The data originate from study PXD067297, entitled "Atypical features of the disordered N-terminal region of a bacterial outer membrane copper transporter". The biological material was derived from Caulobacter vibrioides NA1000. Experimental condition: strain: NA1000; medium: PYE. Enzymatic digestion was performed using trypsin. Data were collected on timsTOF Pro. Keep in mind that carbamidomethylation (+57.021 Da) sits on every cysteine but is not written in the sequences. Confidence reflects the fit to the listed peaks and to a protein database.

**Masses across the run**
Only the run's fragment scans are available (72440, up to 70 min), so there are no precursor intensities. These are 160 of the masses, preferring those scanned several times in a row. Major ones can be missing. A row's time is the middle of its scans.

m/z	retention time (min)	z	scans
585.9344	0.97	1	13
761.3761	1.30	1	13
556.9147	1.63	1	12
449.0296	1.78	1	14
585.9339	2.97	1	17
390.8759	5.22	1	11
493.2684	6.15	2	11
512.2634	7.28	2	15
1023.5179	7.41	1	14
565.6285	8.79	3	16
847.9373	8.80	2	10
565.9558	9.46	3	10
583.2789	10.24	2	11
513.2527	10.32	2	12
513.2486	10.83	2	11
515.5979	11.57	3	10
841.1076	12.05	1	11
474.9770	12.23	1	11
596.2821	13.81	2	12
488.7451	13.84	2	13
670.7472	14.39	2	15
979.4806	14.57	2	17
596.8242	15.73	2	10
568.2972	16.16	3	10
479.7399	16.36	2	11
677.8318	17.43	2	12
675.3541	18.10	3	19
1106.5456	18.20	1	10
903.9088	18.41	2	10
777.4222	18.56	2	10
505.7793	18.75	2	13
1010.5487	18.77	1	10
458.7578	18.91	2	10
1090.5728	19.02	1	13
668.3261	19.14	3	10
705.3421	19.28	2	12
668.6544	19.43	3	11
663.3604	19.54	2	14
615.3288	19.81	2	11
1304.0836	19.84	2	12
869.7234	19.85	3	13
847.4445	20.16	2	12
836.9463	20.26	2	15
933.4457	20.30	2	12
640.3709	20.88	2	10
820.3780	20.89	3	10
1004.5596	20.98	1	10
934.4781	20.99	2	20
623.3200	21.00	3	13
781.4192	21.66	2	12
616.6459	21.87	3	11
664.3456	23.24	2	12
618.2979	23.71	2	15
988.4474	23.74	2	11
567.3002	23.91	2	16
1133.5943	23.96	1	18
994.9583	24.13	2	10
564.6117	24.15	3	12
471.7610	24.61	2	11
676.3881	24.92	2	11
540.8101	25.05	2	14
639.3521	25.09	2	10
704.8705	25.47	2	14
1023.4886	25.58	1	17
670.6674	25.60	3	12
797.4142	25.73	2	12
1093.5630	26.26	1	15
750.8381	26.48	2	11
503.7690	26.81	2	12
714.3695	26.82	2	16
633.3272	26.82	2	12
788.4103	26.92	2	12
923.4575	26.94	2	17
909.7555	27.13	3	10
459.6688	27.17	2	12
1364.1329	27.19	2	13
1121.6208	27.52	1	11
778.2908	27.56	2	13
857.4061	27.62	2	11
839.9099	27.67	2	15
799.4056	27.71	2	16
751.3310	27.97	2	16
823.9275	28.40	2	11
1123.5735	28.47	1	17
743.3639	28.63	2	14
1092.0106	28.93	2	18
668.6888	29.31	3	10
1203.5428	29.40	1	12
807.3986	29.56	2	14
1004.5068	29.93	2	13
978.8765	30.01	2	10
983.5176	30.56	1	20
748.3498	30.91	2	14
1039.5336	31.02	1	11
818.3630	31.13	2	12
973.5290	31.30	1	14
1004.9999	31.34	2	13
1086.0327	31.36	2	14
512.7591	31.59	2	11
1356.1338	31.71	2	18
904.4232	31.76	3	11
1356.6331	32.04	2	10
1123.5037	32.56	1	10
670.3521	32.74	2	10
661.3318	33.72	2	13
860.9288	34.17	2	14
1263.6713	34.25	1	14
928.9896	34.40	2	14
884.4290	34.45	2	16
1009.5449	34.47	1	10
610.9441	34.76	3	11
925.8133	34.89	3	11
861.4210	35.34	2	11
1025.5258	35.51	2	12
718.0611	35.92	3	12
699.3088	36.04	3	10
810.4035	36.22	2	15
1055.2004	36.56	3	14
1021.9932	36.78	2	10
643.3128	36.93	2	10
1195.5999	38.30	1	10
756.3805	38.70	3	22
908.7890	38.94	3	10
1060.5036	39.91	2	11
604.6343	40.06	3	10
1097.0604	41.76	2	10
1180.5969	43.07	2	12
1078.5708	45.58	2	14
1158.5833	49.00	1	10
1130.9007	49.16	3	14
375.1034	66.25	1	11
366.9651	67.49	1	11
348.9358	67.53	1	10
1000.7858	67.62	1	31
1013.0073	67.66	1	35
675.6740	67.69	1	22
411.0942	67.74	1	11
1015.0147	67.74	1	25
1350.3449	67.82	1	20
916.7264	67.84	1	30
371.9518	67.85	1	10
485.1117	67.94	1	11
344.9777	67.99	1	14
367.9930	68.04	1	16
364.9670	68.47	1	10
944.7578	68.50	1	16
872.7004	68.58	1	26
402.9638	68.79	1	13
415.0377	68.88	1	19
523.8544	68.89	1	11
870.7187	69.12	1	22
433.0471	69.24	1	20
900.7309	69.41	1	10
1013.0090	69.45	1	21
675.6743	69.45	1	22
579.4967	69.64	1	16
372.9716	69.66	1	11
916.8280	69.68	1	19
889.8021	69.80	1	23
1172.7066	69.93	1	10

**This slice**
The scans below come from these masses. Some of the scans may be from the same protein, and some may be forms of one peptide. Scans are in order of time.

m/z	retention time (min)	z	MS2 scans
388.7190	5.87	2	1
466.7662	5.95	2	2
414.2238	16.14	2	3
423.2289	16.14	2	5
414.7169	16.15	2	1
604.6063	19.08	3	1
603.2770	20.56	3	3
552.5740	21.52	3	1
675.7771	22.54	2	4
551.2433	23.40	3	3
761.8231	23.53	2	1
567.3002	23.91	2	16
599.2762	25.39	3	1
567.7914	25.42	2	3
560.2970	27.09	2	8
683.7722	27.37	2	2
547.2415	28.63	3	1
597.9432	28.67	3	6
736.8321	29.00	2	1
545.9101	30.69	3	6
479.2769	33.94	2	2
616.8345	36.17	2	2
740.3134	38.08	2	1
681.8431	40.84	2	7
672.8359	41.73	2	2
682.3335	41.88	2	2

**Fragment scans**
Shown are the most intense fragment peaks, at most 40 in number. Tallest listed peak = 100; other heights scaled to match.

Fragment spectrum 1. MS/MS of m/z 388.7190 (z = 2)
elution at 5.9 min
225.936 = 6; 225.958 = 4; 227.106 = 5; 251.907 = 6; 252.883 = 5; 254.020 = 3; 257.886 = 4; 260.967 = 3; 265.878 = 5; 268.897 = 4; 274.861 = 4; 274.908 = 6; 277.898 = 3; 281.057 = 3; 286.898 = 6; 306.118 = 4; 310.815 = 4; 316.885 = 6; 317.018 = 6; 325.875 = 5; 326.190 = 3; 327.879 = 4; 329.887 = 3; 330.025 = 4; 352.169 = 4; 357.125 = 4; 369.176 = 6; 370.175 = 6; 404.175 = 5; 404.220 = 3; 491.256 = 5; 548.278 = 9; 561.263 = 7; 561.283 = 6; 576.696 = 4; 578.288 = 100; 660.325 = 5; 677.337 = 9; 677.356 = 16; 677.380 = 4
Best candidate: VVSSQTR - 0.90
Peak labels: 404.220: y3 | 491.256: y4 | 578.288: y5 | 677.356: y6 | 561.263: y5-NH3 | 660.325: y6-NH3 | 404.175: SSQT internal

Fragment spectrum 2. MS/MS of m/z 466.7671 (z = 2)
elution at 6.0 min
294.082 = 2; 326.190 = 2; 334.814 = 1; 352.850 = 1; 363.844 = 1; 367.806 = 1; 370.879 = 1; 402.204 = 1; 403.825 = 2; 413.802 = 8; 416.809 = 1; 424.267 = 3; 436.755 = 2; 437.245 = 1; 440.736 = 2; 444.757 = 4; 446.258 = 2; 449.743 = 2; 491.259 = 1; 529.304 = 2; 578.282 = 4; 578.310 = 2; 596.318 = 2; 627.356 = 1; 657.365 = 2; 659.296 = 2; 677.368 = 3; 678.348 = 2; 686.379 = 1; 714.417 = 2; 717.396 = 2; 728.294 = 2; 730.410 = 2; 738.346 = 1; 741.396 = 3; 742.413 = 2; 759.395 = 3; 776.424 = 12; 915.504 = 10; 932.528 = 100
Relative to scan 1, the neutral mass is about 156.10 Da heavier. Recurring here: that scan's y4, y5 and y6.
Best candidate: RVVSSQTR - 0.99
Peak labels: 491.259: y4 | 578.282: y5 | 677.368: y6 | 776.424: y7 | 529.304: b5 | 657.365: b6 | 759.395: y7-NH3 | 424.267: b4-H2O | 741.396: b7-NH3 | 932.528: precursor

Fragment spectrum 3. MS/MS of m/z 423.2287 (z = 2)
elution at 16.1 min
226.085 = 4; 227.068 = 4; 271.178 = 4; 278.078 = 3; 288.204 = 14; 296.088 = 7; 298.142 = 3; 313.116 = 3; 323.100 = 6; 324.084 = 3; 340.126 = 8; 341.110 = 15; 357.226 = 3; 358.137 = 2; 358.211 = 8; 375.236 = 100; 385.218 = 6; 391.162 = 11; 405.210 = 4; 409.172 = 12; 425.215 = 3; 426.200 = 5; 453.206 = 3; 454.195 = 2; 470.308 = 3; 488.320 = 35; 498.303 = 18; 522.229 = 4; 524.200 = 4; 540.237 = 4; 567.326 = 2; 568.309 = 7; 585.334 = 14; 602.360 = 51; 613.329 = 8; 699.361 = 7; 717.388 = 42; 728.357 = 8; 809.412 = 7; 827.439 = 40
Best candidate: QDNISLR - 0.99
Peak labels: 288.204: y2 | 375.236: y3 | 488.320: y4 | 602.360: y5 | 717.388: y6 | 358.137: b3 | 271.178: y2-NH3 | 357.226: y3-H2O | 358.211: y3-NH3 | 470.308: y4-H2O | 585.334: y5-NH3 | 226.085: b2-H2O | 227.068: b2-NH3 | 340.126: b3-H2O | 341.110: b3-NH3 | 453.206: b4-H2O | 454.195: b4-NH3 | 540.237: b5-H2O

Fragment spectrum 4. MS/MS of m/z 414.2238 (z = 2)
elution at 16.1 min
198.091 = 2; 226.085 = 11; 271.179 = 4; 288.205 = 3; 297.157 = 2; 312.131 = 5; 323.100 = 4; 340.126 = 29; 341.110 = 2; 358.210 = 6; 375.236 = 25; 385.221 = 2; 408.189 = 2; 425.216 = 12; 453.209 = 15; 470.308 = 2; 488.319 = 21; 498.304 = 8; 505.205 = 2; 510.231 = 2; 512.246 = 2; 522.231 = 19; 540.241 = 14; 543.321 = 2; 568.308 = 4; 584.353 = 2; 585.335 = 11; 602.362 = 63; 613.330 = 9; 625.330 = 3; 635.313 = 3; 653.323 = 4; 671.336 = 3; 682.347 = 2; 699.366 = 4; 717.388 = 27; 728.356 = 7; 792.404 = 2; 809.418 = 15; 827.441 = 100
Against scan 3, the neutral mass is about 18.01 Da lighter. Shared peaks include that scan's y2, y3, y4 and y5. Shifted by that mass: scan 3's b3 to 340.126, y6 to 699.366.
Best candidate: QD[Dehydrated]NISLR - 0.85
Peak labels: 288.205: y2 | 375.236: y3 | 488.319: y4 | 602.362: y5 | 699.366: y6 | 226.085: b2 | 340.126: b3 | 453.209: b4 | 540.241: b5 | 653.323: b6 | 271.179: y2-NH3 | 358.210: y3-NH3 | 470.308: y4-H2O | 584.353: y5-H2O | 585.335: y5-NH3 | 682.347: y6-NH3 | 323.100: b3-NH3 | 522.231: b5-H2O | 635.313: b6-H2O | 198.091: a2 | 312.131: a3 | 425.216: a4 | 512.246: a5 | 625.330: a6 | 827.441: precursor

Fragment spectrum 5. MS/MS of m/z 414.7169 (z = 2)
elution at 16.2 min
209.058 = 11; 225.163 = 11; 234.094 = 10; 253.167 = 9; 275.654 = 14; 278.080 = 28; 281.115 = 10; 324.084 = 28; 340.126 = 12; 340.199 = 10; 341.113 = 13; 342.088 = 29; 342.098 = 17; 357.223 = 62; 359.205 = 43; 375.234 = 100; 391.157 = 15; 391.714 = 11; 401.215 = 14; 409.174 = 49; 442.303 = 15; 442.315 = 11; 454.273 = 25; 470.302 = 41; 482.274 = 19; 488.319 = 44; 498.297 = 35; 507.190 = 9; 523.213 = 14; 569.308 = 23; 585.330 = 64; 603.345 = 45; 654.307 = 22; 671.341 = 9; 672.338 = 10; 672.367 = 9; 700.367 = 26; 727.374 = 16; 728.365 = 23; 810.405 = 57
Compared with scan 3, the neutral mass is about 17.02 Da lighter. The peaks in common include that scan's y3 and y4. Shifted by that mass: scan 3's b3 to 341.113.
Best candidate: [Gln->pyro-Glu]-QDNISLR - 0.80
Peak labels: 375.234: y3 | 488.319: y4 | 359.205: y6(2+) | 341.113: b3 | 654.307: b6 | 357.223: y3-H2O | 470.302: y4-H2O | 585.330: y5-NH3 | 700.367: y6-NH3 | 209.058: b2-H2O | 324.084: b3-NH3 | 523.213: b5-H2O

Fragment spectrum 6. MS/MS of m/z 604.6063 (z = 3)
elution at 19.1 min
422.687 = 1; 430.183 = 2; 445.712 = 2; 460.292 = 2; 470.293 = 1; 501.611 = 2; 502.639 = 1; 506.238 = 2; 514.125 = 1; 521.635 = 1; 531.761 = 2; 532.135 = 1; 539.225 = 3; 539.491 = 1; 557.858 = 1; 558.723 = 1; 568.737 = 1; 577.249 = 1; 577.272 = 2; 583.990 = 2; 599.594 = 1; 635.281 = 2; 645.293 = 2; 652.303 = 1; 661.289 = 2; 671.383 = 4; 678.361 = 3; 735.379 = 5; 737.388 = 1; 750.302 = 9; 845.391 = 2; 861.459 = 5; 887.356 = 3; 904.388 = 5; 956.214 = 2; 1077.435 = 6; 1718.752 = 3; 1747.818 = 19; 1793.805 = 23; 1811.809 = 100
Best candidate: RYADEDHW[Trp->Kynurenin]GAM[Oxidation]TALR - 0.90
Peak labels: 460.292: y4 | 678.361: y6 | 735.379: y7 | 531.761: y9(2+) | 506.238: b4 | 635.281: b5 | 750.302: b6 | 887.356: b7 | 1077.435: b8 | 539.225: b8(2+) | 671.383: y7-CH4SO | 861.459: y8-CH4SO | 645.293: y11-NH3(2+) | 558.723: b9-H2O(2+) | 1811.809: precursor

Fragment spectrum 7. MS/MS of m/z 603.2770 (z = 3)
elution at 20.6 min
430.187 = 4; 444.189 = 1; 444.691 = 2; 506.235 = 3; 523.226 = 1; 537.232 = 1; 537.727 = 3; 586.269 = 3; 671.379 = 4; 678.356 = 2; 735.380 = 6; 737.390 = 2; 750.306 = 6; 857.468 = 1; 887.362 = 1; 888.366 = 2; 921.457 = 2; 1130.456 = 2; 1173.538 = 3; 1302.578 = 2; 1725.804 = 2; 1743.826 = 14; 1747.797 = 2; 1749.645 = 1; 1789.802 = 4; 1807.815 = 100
Relative to scan 6, the neutral mass is about 3.99 Da lighter. The peaks in common include scan 6's b4, b6, b7, y6 and y7. Shifted by that mass, divided by the ion's charge: that scan's b8(2+) to 537.232.
Best candidate: RYADEDHWGAM[Oxidation]TALR - 0.90
Peak labels: 678.356: y6 | 735.380: y7 | 921.457: y8 | 1173.538: y10 | 1302.578: y11 | 506.235: b4 | 750.306: b6 | 887.362: b7 | 444.189: b7(2+) | 537.232: b8(2+) | 1130.456: b9 | 671.379: y7-CH4SO | 1807.815: precursor

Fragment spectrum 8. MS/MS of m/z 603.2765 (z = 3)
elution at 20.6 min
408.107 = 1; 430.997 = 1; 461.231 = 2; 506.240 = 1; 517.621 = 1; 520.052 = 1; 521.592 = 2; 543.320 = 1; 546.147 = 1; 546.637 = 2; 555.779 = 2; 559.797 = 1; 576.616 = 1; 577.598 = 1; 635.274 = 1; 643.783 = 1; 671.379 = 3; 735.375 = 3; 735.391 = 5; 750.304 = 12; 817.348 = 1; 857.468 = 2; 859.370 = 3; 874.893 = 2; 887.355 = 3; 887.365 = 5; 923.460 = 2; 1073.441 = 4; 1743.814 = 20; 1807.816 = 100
Same precursor as scan 7 and at about the same time. The peaks in common include scan 7's b4, b6, b7 and y7.
Best candidate: RYADEDHWGAM[Oxidation]TALR - 0.90
Peak labels: 735.375: y7 | 461.231: y8(2+) | 506.240: b4 | 635.274: b5 | 750.304: b6 | 887.365: b7 | 1073.441: b8 | 817.348: b14(2+) | 543.320: y5-CH4SO | 671.379: y7-CH4SO | 859.370: a7 | 1807.816: precursor

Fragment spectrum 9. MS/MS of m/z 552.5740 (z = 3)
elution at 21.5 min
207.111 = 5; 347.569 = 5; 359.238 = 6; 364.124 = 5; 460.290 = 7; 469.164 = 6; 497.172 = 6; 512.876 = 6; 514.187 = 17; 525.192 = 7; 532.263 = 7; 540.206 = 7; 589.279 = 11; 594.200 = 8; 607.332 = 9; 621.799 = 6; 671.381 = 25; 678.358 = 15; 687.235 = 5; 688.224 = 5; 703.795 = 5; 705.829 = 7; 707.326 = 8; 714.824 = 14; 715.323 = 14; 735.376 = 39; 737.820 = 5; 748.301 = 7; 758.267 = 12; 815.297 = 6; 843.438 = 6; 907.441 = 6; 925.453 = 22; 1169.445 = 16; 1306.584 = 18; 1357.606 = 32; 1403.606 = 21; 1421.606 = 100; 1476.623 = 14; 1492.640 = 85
Against scan 6, the neutral mass is about 156.10 Da lighter. Recurring here: that scan's y4, y6 and y7. Moved by the same mass: that scan's b6 to 594.200 (b5 here).
Best candidate: YADEDHW[Trp->Kynurenin]GAM[Oxidation]TALR - 0.90
Peak labels: 359.238: y3 | 460.290: y4 | 607.332: y5 | 678.358: y6 | 735.376: y7 | 925.453: y8 | 589.279: y10(2+) | 1306.584: y11 | 1421.606: y12 | 1492.640: y13 | 594.200: b5 | 525.192: b9(2+) | 671.381: y7-CH4SO | 907.441: y8-H2O | 1357.606: y12-CH4SO | 1403.606: y12-H2O | 737.820: y13-H2O(2+) | 207.111: a2

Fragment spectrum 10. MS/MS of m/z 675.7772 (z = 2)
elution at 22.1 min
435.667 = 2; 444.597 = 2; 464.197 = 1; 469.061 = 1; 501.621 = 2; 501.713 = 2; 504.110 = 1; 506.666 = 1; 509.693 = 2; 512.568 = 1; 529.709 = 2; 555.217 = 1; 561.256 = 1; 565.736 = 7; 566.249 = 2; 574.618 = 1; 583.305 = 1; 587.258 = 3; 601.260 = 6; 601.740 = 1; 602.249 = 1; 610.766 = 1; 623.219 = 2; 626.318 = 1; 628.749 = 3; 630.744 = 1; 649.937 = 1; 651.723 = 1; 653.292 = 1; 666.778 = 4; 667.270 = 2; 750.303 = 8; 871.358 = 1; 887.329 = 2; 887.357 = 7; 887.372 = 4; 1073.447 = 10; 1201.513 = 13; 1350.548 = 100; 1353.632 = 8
Against scan 8, this peptide measures about 457.27 Da lighter. The peaks in common include scan 8's b6, b7 and b8.
Best candidate: RYADEDHWGAM - 0.99
Peak labels: 464.197: y4 | 601.260: y5 | 750.303: b6 | 887.357: b7 | 1073.447: b8 | 565.736: b9(2+) | 1201.513: b10 | 435.667: b7-NH3(2+) | 666.778: precursor-H2O(2+) | 667.270: precursor-NH3(2+) | 1350.548: precursor

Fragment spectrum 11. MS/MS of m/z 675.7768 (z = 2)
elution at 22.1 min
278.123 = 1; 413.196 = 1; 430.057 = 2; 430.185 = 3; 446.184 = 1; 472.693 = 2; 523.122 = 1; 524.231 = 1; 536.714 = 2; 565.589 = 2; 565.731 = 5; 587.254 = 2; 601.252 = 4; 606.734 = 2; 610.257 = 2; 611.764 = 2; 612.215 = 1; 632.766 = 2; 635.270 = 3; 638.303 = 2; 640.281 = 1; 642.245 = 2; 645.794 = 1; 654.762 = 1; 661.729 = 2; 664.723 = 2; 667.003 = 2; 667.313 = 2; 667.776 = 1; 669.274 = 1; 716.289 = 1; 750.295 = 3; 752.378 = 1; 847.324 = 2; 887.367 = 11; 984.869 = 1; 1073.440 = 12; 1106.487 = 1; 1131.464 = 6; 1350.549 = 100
Same precursor as scan 10 and at about the same time. Recurring here: that scan's b6, b7, b8, b9(2+) and y5.
Best candidate: RYADEDHWGAM - 0.99
Peak labels: 601.252: y5 | 716.289: y6 | 635.270: b5 | 750.295: b6 | 887.367: b7 | 1073.440: b8 | 565.731: b9(2+) | 446.184: y4-H2O | 1350.549: precursor

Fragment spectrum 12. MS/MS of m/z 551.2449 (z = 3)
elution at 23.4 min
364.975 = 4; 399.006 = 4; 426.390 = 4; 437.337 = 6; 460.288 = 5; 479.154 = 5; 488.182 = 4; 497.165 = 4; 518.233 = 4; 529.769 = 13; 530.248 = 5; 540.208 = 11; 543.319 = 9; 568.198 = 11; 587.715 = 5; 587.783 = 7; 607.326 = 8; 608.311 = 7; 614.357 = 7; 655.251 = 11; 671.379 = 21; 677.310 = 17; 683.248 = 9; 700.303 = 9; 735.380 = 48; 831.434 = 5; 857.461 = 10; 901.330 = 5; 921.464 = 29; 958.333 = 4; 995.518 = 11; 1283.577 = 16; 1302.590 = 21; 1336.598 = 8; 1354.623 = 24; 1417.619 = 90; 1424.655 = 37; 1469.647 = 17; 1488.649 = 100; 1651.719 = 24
Compared with scan 9, the neutral mass is about 3.99 Da lighter. Shared peaks include that scan's y4, y5 and y7. Moved by the same mass: that scan's y8 to 921.464, y11 to 1302.590, y12 to 1417.619, y13 to 1488.649.
Best candidate: YADEDHWGAM[Oxidation]TALR - 0.99
Peak labels: 460.288: y4 | 607.326: y5 | 735.380: y7 | 921.464: y8 | 529.769: y9(2+) | 1302.590: y11 | 1417.619: y12 | 1488.649: y13 | 857.461: y8-CH4SO | 700.303: y12-H2O(2+) | 1424.655: y13-CH4SO | 587.715: b10-H2O(2+) | 1651.719: precursor | 497.165: DEDH internal

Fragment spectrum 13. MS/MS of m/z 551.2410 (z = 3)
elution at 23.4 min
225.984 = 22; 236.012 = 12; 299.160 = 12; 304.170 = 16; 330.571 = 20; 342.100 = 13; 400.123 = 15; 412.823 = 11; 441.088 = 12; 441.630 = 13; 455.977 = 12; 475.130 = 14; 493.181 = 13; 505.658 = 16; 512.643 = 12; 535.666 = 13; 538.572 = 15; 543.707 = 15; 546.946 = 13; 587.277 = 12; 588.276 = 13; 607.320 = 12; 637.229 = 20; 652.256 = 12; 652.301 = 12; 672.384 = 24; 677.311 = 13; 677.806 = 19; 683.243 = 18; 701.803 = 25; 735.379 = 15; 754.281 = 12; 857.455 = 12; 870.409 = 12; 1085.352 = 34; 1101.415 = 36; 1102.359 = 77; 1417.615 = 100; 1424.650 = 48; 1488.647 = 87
Same precursor as scan 12 and at about the same time. Recurring here: scan 12's y5, y7, y12 and y13.
Best candidate: YADEDHWGAM[Oxidation]TALR - 0.90
Peak labels: 607.320: y5 | 735.379: y7 | 587.277: y10(2+) | 1417.615: y12 | 1488.647: y13 | 857.455: y8-CH4SO | 1424.650: y13-CH4SO

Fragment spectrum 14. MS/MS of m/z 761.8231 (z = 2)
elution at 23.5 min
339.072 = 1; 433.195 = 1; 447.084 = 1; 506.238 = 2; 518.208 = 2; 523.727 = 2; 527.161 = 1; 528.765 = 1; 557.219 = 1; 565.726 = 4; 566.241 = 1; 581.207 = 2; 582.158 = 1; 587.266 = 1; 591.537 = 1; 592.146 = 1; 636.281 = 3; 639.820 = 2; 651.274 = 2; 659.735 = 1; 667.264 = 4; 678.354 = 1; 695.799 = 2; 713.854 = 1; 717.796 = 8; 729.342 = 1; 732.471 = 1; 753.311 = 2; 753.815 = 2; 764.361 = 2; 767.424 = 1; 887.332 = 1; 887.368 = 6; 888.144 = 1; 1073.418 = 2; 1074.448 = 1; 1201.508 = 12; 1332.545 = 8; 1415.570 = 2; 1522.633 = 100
Against scan 10, the neutral mass is about 172.09 Da heavier. The peaks in common include that scan's b7 and b10. Moved by the same mass: scan 10's y4 to 636.281 (y6 here).
Best candidate: RYADEDHWGAMTA - 0.85
Peak labels: 636.281: y6 | 506.238: b4 | 887.368: b7 | 1201.508: b10 | 1332.545: b11 | 557.219: b9-NH3(2+) | 753.311: precursor-NH3(2+) | 753.815: precursor-NH3(2+) 13C

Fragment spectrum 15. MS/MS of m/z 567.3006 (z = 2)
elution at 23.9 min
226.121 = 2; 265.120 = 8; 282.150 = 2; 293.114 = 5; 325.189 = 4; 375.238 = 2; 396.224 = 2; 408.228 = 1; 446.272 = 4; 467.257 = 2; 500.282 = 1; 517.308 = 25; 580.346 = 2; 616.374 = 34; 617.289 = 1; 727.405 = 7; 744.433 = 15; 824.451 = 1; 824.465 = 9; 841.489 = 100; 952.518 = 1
Best candidate: YEPQVAALSR - 0.99
Peak labels: 375.238: y3 | 446.272: y4 | 517.308: y5 | 616.374: y6 | 744.433: y7 | 841.489: y8 | 293.114: b2 | 617.289: b5 | 500.282: y5-NH3 | 727.405: y7-NH3 | 824.465: y8-NH3 | 952.518: y9-H2O | 265.120: a2 | 325.189: PQV internal | 396.224: PQVA internal | 467.257: PQVAA internal | 580.346: PQVAAL internal

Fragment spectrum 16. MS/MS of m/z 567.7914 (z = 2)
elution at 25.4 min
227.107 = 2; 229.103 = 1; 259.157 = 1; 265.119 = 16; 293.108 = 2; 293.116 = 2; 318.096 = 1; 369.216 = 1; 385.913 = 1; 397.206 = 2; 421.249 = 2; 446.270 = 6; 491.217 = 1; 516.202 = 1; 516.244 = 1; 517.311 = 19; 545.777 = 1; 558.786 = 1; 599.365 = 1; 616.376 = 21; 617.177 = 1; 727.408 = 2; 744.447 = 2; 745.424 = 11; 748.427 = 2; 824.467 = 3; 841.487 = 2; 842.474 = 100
Compared with scan 15, this peptide measures about 0.98 Da heavier. Shared peaks include that scan's b2, y4, y5 and y6. Shifted by that mass: that scan's y7 to 745.424, y8 to 842.474.
Best candidate: YEPQ[Deamidated]VAALSR - 0.98
Peak labels: 446.270: y4 | 517.311: y5 | 259.157: y5(2+) | 616.376: y6 | 745.424: y7 | 842.474: y8 | 293.116: b2 | 727.408: y7-H2O | 824.467: y8-H2O | 265.119: a2 | 558.786: precursor-H2O(2+) | 397.206: PQ[Deamidated]VA internal

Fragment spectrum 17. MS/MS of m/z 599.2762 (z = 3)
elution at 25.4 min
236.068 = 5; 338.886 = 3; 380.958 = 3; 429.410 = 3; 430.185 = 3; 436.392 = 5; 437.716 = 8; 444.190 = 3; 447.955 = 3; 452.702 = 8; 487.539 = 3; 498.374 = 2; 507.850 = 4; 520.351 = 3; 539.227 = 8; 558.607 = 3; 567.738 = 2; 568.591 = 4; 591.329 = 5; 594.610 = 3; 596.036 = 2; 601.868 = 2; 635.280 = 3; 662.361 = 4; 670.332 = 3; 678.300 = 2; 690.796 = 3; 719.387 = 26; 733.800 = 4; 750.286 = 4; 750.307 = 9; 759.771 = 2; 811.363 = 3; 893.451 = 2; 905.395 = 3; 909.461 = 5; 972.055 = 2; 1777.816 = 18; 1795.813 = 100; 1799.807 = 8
Relative to scan 6, the neutral mass is about 15.99 Da lighter. Recurring here: that scan's b5, b6 and b8(2+). Shifted by that mass: scan 6's y6 to 662.361, y7 to 719.387.
Best candidate: RYADEDHW[Trp->Kynurenin]GAMTALR - 0.90
Peak labels: 591.329: y5 | 662.361: y6 | 719.387: y7 | 909.461: y8 | 635.280: b5 | 750.307: b6 | 444.190: b7(2+) | 539.227: b8(2+) | 567.738: b9(2+) | 811.363: b14(2+) | 1795.813: precursor

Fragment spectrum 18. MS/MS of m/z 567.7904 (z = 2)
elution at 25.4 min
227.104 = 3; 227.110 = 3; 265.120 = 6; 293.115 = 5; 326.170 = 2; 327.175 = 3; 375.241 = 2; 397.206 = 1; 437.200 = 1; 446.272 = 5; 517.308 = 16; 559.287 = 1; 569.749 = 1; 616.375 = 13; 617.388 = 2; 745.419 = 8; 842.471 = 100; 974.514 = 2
The same precursor as scan 16 and at about the same time. The peaks in common include that scan's b2, y4, y5, y6, y7 and y8.
Best candidate: YEPQ[Deamidated]VAALSR - 0.99
Peak labels: 375.241: y3 | 446.272: y4 | 517.308: y5 | 616.375: y6 | 745.419: y7 | 842.471: y8 | 293.115: b2 | 265.120: a2 | 559.287: precursor-NH3(2+) | 227.104: EP internal | 326.170: PQ[Deamidated]V internal | 397.206: PQ[Deamidated]VA internal

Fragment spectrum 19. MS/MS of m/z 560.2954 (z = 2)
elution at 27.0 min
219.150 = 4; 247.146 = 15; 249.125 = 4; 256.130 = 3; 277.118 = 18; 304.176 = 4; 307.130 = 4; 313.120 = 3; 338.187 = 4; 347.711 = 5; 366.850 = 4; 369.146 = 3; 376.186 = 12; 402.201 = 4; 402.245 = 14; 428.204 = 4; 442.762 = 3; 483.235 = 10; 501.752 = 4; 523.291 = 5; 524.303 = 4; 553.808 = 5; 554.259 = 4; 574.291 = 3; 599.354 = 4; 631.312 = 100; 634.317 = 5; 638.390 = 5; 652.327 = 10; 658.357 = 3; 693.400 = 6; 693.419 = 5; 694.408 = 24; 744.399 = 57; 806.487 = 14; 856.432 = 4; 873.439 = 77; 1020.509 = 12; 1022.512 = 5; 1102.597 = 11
Best candidate: VFEIGGDVQR - 0.99
Peak labels: 402.245: y3 | 574.291: y5 | 631.312: y6 | 744.399: y7 | 873.439: y8 | 1020.509: y9 | 247.146: b2 | 376.186: b3 | 501.752: y9-H2O(2+) | 219.150: a2 | 277.118: FE internal

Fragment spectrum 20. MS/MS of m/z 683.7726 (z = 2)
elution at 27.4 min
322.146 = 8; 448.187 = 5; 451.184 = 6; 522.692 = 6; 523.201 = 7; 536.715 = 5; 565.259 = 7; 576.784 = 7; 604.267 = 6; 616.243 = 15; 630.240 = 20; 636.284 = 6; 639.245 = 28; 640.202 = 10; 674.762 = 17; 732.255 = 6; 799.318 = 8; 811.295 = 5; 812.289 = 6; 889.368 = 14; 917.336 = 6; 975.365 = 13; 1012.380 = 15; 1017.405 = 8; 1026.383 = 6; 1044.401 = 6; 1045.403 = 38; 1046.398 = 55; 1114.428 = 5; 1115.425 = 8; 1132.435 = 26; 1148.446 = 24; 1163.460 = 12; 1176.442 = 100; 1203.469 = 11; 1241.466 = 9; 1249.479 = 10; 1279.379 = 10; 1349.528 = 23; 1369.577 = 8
Against scan 14, the neutral mass is about 156.10 Da lighter. Recurring here: scan 14's y6. Moved by the same mass: scan 14's b10 to 1045.403 (b9 here), b11 to 1176.442 (b10 here).
Best candidate: YADEDHWGAMTA - 0.99
Peak labels: 322.146: y3 | 636.284: y6 | 1017.405: y9 | 1132.435: y10 | 1203.469: y11 | 917.336: b7 | 1045.403: b9 | 523.201: b9(2+) | 1176.442: b10 | 639.245: b11(2+) | 1114.428: y10-H2O | 630.240: b11-H2O(2+) | 1148.446: a10 | 674.762: precursor-H2O(2+)

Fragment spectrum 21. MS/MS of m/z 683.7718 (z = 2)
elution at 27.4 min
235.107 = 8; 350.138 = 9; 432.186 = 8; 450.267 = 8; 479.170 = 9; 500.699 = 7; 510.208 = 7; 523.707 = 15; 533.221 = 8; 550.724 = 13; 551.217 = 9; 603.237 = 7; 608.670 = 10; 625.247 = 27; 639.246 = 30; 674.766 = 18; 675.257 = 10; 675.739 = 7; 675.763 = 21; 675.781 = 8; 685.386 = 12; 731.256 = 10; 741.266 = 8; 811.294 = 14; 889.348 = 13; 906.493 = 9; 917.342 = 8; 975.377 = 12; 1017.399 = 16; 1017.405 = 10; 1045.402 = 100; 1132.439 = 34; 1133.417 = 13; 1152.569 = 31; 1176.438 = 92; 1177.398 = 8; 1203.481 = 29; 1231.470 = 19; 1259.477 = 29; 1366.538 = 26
Same precursor as scan 20 and at about the same time. Recurring here: scan 20's b7, b9, b10, b11(2+), y9, y10 and y11.
Best candidate: YADEDHWGAMTA - 0.99
Peak labels: 1017.405: y9 | 1132.439: y10 | 1203.481: y11 | 235.107: b2 | 350.138: b3 | 479.170: b4 | 731.256: b6 | 917.342: b7 | 1045.402: b9 | 1176.438: b10 | 639.246: b11(2+) | 432.186: y5-H2O | 1259.477: b11-H2O | 889.348: a7 | 674.766: precursor-H2O(2+) | 675.257: precursor-NH3(2+) | 1366.538: precursor

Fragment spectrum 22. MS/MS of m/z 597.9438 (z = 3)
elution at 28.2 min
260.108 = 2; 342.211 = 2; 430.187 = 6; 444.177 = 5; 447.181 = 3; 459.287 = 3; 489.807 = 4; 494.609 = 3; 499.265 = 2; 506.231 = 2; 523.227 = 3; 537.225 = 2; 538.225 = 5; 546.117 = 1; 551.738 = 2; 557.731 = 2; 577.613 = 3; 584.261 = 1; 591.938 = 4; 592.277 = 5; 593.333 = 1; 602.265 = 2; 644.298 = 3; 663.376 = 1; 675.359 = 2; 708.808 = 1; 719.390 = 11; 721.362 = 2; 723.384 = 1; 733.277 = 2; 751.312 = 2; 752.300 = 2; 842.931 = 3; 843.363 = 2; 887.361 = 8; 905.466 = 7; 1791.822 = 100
Compared with scan 17, the neutral mass is about 4.00 Da lighter. Shared peaks include that scan's y7. Moved by the same mass, divided by the ion's charge: that scan's b8(2+) to 537.225, y8 to 905.466.
Best candidate: RYADEDHWGAMTALR - 0.60
Peak labels: 719.390: y7 | 905.466: y8 | 506.231: b4 | 887.361: b7 | 444.177: b7(2+) | 537.225: b8(2+) | 342.211: y3-NH3 | 733.277: b6-NH3 | 591.938: precursor-H2O(3+) | 592.277: precursor-NH3(3+) | 1791.822: precursor

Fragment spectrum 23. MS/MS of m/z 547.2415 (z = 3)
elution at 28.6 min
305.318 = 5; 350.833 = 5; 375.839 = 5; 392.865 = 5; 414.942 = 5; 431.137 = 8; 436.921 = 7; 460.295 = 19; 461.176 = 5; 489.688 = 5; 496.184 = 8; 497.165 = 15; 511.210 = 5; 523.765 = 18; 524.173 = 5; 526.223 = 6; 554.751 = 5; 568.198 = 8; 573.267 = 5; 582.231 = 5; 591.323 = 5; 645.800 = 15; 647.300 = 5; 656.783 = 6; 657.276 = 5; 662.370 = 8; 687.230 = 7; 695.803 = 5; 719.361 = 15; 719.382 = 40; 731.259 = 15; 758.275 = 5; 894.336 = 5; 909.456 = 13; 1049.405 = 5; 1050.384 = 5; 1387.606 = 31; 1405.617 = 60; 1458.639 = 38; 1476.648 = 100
Against scan 9, this peptide measures about 16.00 Da lighter. The peaks in common include scan 9's y4. Moved by the same mass: that scan's y5 to 591.323, y6 to 662.370, y7 to 719.382, y8 to 909.456, y12 to 1405.617.
Best candidate: YADEDHW[Trp->Kynurenin]GAMTALR - 0.90
Peak labels: 460.295: y4 | 591.323: y5 | 662.370: y6 | 719.382: y7 | 909.456: y8 | 523.765: y9(2+) | 645.800: y11(2+) | 1405.617: y12 | 1476.648: y13 | 731.259: b6 | 461.176: b7(2+) | 489.688: b8(2+) | 1049.405: b9 | 1387.606: y12-H2O | 1458.639: y13-H2O | 497.165: DEDH internal

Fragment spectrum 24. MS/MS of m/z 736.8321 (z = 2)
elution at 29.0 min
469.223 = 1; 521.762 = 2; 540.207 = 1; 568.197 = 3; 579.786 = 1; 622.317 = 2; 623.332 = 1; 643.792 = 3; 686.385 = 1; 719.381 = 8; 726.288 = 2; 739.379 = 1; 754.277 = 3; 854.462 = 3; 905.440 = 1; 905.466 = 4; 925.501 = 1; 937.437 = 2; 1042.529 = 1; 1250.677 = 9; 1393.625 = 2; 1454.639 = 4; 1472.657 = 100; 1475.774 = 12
Best candidate: ADEDHWGAMTALR - 0.90
Peak labels: 719.381: y7 | 905.466: y8 | 1042.529: y9 | 521.762: y9(2+) | 643.792: y11(2+) | 568.197: b5 | 754.277: b6 | 1472.657: precursor

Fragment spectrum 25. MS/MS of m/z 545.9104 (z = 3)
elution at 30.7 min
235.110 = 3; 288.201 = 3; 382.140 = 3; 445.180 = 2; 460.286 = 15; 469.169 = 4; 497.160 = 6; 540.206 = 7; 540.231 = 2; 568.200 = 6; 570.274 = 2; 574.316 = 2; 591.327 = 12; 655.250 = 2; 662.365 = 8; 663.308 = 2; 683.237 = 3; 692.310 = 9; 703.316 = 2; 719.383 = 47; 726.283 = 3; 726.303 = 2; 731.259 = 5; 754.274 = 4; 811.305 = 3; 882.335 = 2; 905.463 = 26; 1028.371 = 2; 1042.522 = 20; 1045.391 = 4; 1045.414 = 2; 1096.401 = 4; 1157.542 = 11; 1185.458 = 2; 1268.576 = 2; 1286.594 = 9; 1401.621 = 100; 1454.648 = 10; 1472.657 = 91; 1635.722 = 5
Against scan 23, this peptide measures about 3.99 Da lighter. Recurring here: that scan's b6, y4, y5, y6 and y7. Shifted by that mass: that scan's b9 to 1045.391, y8 to 905.463, y12 to 1401.621, y13 to 1472.657.
Best candidate: YADEDHWGAMTALR - 0.99
Peak labels: 288.201: y2 | 460.286: y4 | 591.327: y5 | 662.365: y6 | 719.383: y7 | 905.463: y8 | 1042.522: y9 | 1157.542: y10 | 1286.594: y11 | 1401.621: y12 | 1472.657: y13 | 235.110: b2 | 731.259: b6 | 1045.391: b9 | 570.274: y10-H2O(2+) | 1268.576: y11-H2O | 692.310: y12-H2O(2+) | 1454.648: y13-H2O | 540.231: precursor-NH3(3+) | 1635.722: precursor | 497.160: DEDH internal

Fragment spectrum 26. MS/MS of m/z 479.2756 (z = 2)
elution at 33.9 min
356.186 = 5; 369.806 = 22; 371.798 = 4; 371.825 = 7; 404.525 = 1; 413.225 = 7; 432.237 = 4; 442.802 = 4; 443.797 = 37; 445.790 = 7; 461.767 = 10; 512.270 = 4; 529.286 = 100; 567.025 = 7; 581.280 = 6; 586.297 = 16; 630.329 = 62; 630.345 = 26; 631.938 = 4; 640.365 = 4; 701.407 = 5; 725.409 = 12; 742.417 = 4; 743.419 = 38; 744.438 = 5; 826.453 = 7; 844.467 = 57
Best candidate: LTLTPAWR - 0.99
Peak labels: 432.237: y3 | 529.286: y4 | 630.329: y5 | 743.419: y6 | 844.467: y7 | 725.409: y6-H2O | 826.453: y7-H2O

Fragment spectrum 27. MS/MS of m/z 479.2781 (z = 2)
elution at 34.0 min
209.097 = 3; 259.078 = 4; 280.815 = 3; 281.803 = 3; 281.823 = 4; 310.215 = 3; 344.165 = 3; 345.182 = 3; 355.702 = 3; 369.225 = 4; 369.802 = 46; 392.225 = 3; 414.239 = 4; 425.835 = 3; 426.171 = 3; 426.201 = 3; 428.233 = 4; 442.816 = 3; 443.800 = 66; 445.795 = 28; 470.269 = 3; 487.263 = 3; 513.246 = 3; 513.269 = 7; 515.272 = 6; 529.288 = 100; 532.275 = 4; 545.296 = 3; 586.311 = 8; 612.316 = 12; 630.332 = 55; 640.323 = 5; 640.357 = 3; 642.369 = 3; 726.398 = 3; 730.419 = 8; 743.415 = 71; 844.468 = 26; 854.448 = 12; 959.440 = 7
Same precursor as scan 26 and at about the same time. Recurring here: scan 26's y4, y5, y6 and y7.
Best candidate: LTLTPAWR - 0.99
Peak labels: 529.288: y4 | 630.332: y5 | 743.415: y6 | 844.468: y7 | 612.316: y5-H2O | 726.398: y6-NH3 | 310.215: b3-H2O | 470.269: precursor-H2O(2+)

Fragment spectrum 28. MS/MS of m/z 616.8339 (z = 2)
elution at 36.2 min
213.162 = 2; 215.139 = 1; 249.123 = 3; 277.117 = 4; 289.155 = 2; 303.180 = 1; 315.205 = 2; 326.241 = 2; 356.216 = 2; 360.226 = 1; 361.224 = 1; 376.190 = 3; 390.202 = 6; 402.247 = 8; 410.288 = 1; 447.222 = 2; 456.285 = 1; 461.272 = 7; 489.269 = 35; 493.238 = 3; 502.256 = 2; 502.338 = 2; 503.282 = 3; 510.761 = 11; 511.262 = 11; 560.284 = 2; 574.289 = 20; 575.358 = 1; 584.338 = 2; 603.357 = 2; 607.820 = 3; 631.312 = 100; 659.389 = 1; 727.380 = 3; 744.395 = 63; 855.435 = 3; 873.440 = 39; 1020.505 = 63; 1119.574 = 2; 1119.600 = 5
Compared with scan 19, the neutral mass is about 113.08 Da heavier. Recurring here: that scan's y3, y5, y6, y7, y8 and y9. Shifted by that mass: that scan's b2 to 360.226 (b3 here), b3 to 489.269 (b4 here).
Best candidate: LVFEIGGDVQR - 0.99
Peak labels: 303.180: y2 | 402.247: y3 | 574.289: y5 | 631.312: y6 | 744.395: y7 | 873.440: y8 | 1020.505: y9 | 510.761: y9(2+) | 1119.574: y10 | 560.284: y10(2+) | 213.162: b2 | 360.226: b3 | 489.269: b4 | 659.389: b6 | 727.380: y7-NH3 | 855.435: y8-H2O | 584.338: b5-H2O | 461.272: a4 | 607.820: precursor-H2O(2+) | 249.123: FE-CO internal | 277.117: FE internal | 390.202: FEI internal | 447.222: FEIG internal | 511.262: y9(2+) 13C

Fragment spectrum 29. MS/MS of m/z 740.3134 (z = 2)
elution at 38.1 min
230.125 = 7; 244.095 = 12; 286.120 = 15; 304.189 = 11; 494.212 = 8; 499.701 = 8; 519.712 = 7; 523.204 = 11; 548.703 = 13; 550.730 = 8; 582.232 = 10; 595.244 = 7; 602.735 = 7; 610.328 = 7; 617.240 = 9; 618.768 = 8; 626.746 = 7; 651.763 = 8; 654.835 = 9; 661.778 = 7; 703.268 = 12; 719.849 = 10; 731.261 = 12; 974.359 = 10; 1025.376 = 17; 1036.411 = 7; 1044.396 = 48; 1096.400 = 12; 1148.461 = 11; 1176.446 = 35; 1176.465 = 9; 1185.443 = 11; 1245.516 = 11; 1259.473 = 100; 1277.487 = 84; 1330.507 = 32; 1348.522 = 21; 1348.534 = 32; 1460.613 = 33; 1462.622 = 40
Against scan 20, this peptide measures about 113.08 Da heavier. The peaks in common include that scan's b9(2+) and b10. Shifted by that mass: scan 20's y10 to 1245.516 (y11 here).
Best candidate: YADEDHWGAMTAL - 0.99
Peak labels: 304.189: y3 | 1245.516: y11 | 731.261: b6 | 974.359: b8 | 523.204: b9(2+) | 1176.446: b10 | 1277.487: b11 | 1348.522: b12 | 1259.473: b11-H2O | 1330.507: b12-H2O | 703.268: a6

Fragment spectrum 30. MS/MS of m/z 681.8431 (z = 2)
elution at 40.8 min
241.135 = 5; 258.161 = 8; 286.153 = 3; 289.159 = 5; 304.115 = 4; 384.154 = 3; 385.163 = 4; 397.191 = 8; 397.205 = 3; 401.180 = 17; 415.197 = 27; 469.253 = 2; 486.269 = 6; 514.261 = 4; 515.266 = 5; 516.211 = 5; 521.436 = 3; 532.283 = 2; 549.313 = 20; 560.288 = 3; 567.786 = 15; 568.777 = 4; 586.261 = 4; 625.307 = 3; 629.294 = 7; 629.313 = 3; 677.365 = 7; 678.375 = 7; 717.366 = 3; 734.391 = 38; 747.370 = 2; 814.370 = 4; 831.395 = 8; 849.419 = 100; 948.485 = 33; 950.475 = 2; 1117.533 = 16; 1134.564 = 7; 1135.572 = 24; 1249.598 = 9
Best candidate: IDWVDGQFLNR - 0.99
Peak labels: 289.159: y2 | 549.313: y4 | 677.365: y5 | 734.391: y6 | 849.419: y7 | 948.485: y8 | 1134.564: y9 | 567.786: y9(2+) | 1249.598: y10 | 415.197: b3 | 514.261: b4 | 629.294: b5 | 814.370: b7 | 532.283: y4-NH3 | 717.366: y6-NH3 | 1117.533: y9-NH3 | 397.191: b3-H2O | 486.269: a4 | 258.161: WV-CO internal | 286.153: WV internal | 401.180: DWV internal | 516.211: DWVD internal

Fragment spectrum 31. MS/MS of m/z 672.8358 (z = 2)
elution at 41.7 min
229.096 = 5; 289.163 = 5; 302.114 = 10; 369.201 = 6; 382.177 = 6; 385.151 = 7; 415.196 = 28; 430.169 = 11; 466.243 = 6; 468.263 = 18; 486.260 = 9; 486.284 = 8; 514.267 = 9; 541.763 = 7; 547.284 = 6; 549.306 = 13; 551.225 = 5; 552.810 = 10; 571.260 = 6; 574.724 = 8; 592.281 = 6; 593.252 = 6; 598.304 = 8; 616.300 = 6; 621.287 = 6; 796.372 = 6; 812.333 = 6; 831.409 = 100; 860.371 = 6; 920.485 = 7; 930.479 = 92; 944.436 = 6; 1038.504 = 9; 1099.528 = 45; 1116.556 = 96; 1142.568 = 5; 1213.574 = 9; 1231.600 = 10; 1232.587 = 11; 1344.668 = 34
Compared with scan 30, the neutral mass is about 18.01 Da lighter. Recurring here: scan 30's b3, b4, y2 and y4. Shifted by that mass: that scan's b7 to 796.372, y7 to 831.409, y8 to 930.479, y9 to 1116.556, y10 to 1231.600.
Best candidate: IDWVD[Dehydrated]GQFLNR - 0.85
Peak labels: 289.163: y2 | 549.306: y4 | 831.409: y7 | 930.479: y8 | 1116.556: y9 | 1231.600: y10 | 616.300: y10(2+) | 415.196: b3 | 514.267: b4 | 796.372: b7 | 1099.528: y9-NH3 | 1213.574: y10-H2O | 1038.504: b9-H2O | 1344.668: precursor | 302.114: DW internal

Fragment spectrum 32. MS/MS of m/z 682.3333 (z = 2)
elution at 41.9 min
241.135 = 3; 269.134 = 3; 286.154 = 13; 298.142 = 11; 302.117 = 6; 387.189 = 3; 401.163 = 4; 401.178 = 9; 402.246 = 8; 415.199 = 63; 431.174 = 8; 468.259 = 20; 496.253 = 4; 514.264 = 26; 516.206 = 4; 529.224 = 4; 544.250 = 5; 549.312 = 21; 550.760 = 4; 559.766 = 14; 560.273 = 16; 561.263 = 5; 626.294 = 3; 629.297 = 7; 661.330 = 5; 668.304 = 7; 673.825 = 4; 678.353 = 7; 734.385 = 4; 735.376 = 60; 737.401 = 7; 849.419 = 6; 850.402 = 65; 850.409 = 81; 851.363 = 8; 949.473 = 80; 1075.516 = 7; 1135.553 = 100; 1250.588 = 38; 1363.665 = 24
Relative to scan 30, this peptide measures about 0.98 Da heavier. The peaks in common include scan 30's b3, b4, b5 and y4. Shifted by that mass: that scan's y5 to 678.353, y6 to 735.376, y7 to 850.402, y8 to 949.473, y9 to 1135.553.
Best candidate: IDWVDGQ[Deamidated]FLNR - 0.99
Peak labels: 402.246: y3 | 549.312: y4 | 678.353: y5 | 735.376: y6 | 850.402: y7 | 949.473: y8 | 1135.553: y9 | 1250.588: y10 | 415.199: b3 | 514.264: b4 | 629.297: b5 | 1075.516: b9 | 661.330: y5-NH3 | 559.766: y9-NH3(2+) | 496.253: b4-H2O | 668.304: b6-H2O | 673.825: precursor-NH3(2+) | 1363.665: precursor | 286.154: WV internal | 516.206: DWVD internal

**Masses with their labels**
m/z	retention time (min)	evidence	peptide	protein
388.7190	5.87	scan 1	VVSSQTR	TonB-dependent receptor (A0A0H3C8C8)
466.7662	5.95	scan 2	RVVSSQTR	TonB-dependent receptor (A0A0H3C8C8)
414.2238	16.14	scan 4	QD[Dehydrated]NISLR	TonB-dependent receptor (A0A0H3C8C8)
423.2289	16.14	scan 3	QDNISLR	TonB-dependent receptor (A0A0H3C8C8)
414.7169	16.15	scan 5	[Gln->pyro-Glu]-QDNISLR (uncertain)	TonB-dependent receptor (A0A0H3C8C8), if the peptide is right
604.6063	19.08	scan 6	RYADEDHW[Trp->Kynurenin]GAM[Oxidation]TALR	TonB-dependent receptor (A0A0H3C8C8)
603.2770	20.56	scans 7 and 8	RYADEDHWGAM[Oxidation]TALR	TonB-dependent receptor (A0A0H3C8C8)
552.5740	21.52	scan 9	YADEDHW[Trp->Kynurenin]GAM[Oxidation]TALR	TonB-dependent receptor (A0A0H3C8C8)
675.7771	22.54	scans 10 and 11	RYADEDHWGAM	TonB-dependent receptor (A0A0H3C8C8)
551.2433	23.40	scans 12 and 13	YADEDHWGAM[Oxidation]TALR	TonB-dependent receptor (A0A0H3C8C8)
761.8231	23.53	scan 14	RYADEDHWGAMTA	TonB-dependent receptor (A0A0H3C8C8)
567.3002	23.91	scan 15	YEPQVAALSR	TonB-dependent receptor (A0A0H3C8C8)
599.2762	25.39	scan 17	RYADEDHW[Trp->Kynurenin]GAMTALR	TonB-dependent receptor (A0A0H3C8C8)
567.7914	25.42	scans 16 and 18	YEPQ[Deamidated]VAALSR	TonB-dependent receptor (A0A0H3C8C8)
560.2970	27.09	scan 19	VFEIGGDVQR	TonB-dependent receptor (A0A0H3C8C8)
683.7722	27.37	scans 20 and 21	YADEDHWGAMTA	TonB-dependent receptor (A0A0H3C8C8)
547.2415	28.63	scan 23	YADEDHW[Trp->Kynurenin]GAMTALR	TonB-dependent receptor (A0A0H3C8C8)
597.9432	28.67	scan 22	RYADEDHWGAMTALR (uncertain)	TonB-dependent receptor (A0A0H3C8C8), if the peptide is right
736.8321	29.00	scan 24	ADEDHWGAMTALR	TonB-dependent receptor (A0A0H3C8C8)
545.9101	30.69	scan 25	YADEDHWGAMTALR	TonB-dependent receptor (A0A0H3C8C8)
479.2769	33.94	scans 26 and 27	LTLTPAWR	TonB-dependent receptor (A0A0H3C8C8)
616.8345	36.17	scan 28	LVFEIGGDVQR	TonB-dependent receptor (A0A0H3C8C8)
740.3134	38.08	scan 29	YADEDHWGAMTAL	TonB-dependent receptor (A0A0H3C8C8)
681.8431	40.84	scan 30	IDWVDGQFLNR	TonB-dependent receptor (A0A0H3C8C8)
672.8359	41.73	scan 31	IDWVD[Dehydrated]GQFLNR	TonB-dependent receptor (A0A0H3C8C8)
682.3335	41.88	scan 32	IDWVDGQ[Deamidated]FLNR	TonB-dependent receptor (A0A0H3C8C8)

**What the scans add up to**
- Scans 1, 2, 3, 4, 6, 7, 8, 9, 10, 11, 12, 13, 14, 15, 16, 17, 18, 19, 20, 21, 23, 24, 25, 26, 27, 28, 29, 30, 31 and 32: 15 peptides of TonB-dependent receptor (CCNA_01859, A0A0H3C8C8). These scans cover residues 324-366, 372-379 and 402-420 of its 677 residues. Scans 5 and 22 may belong here too.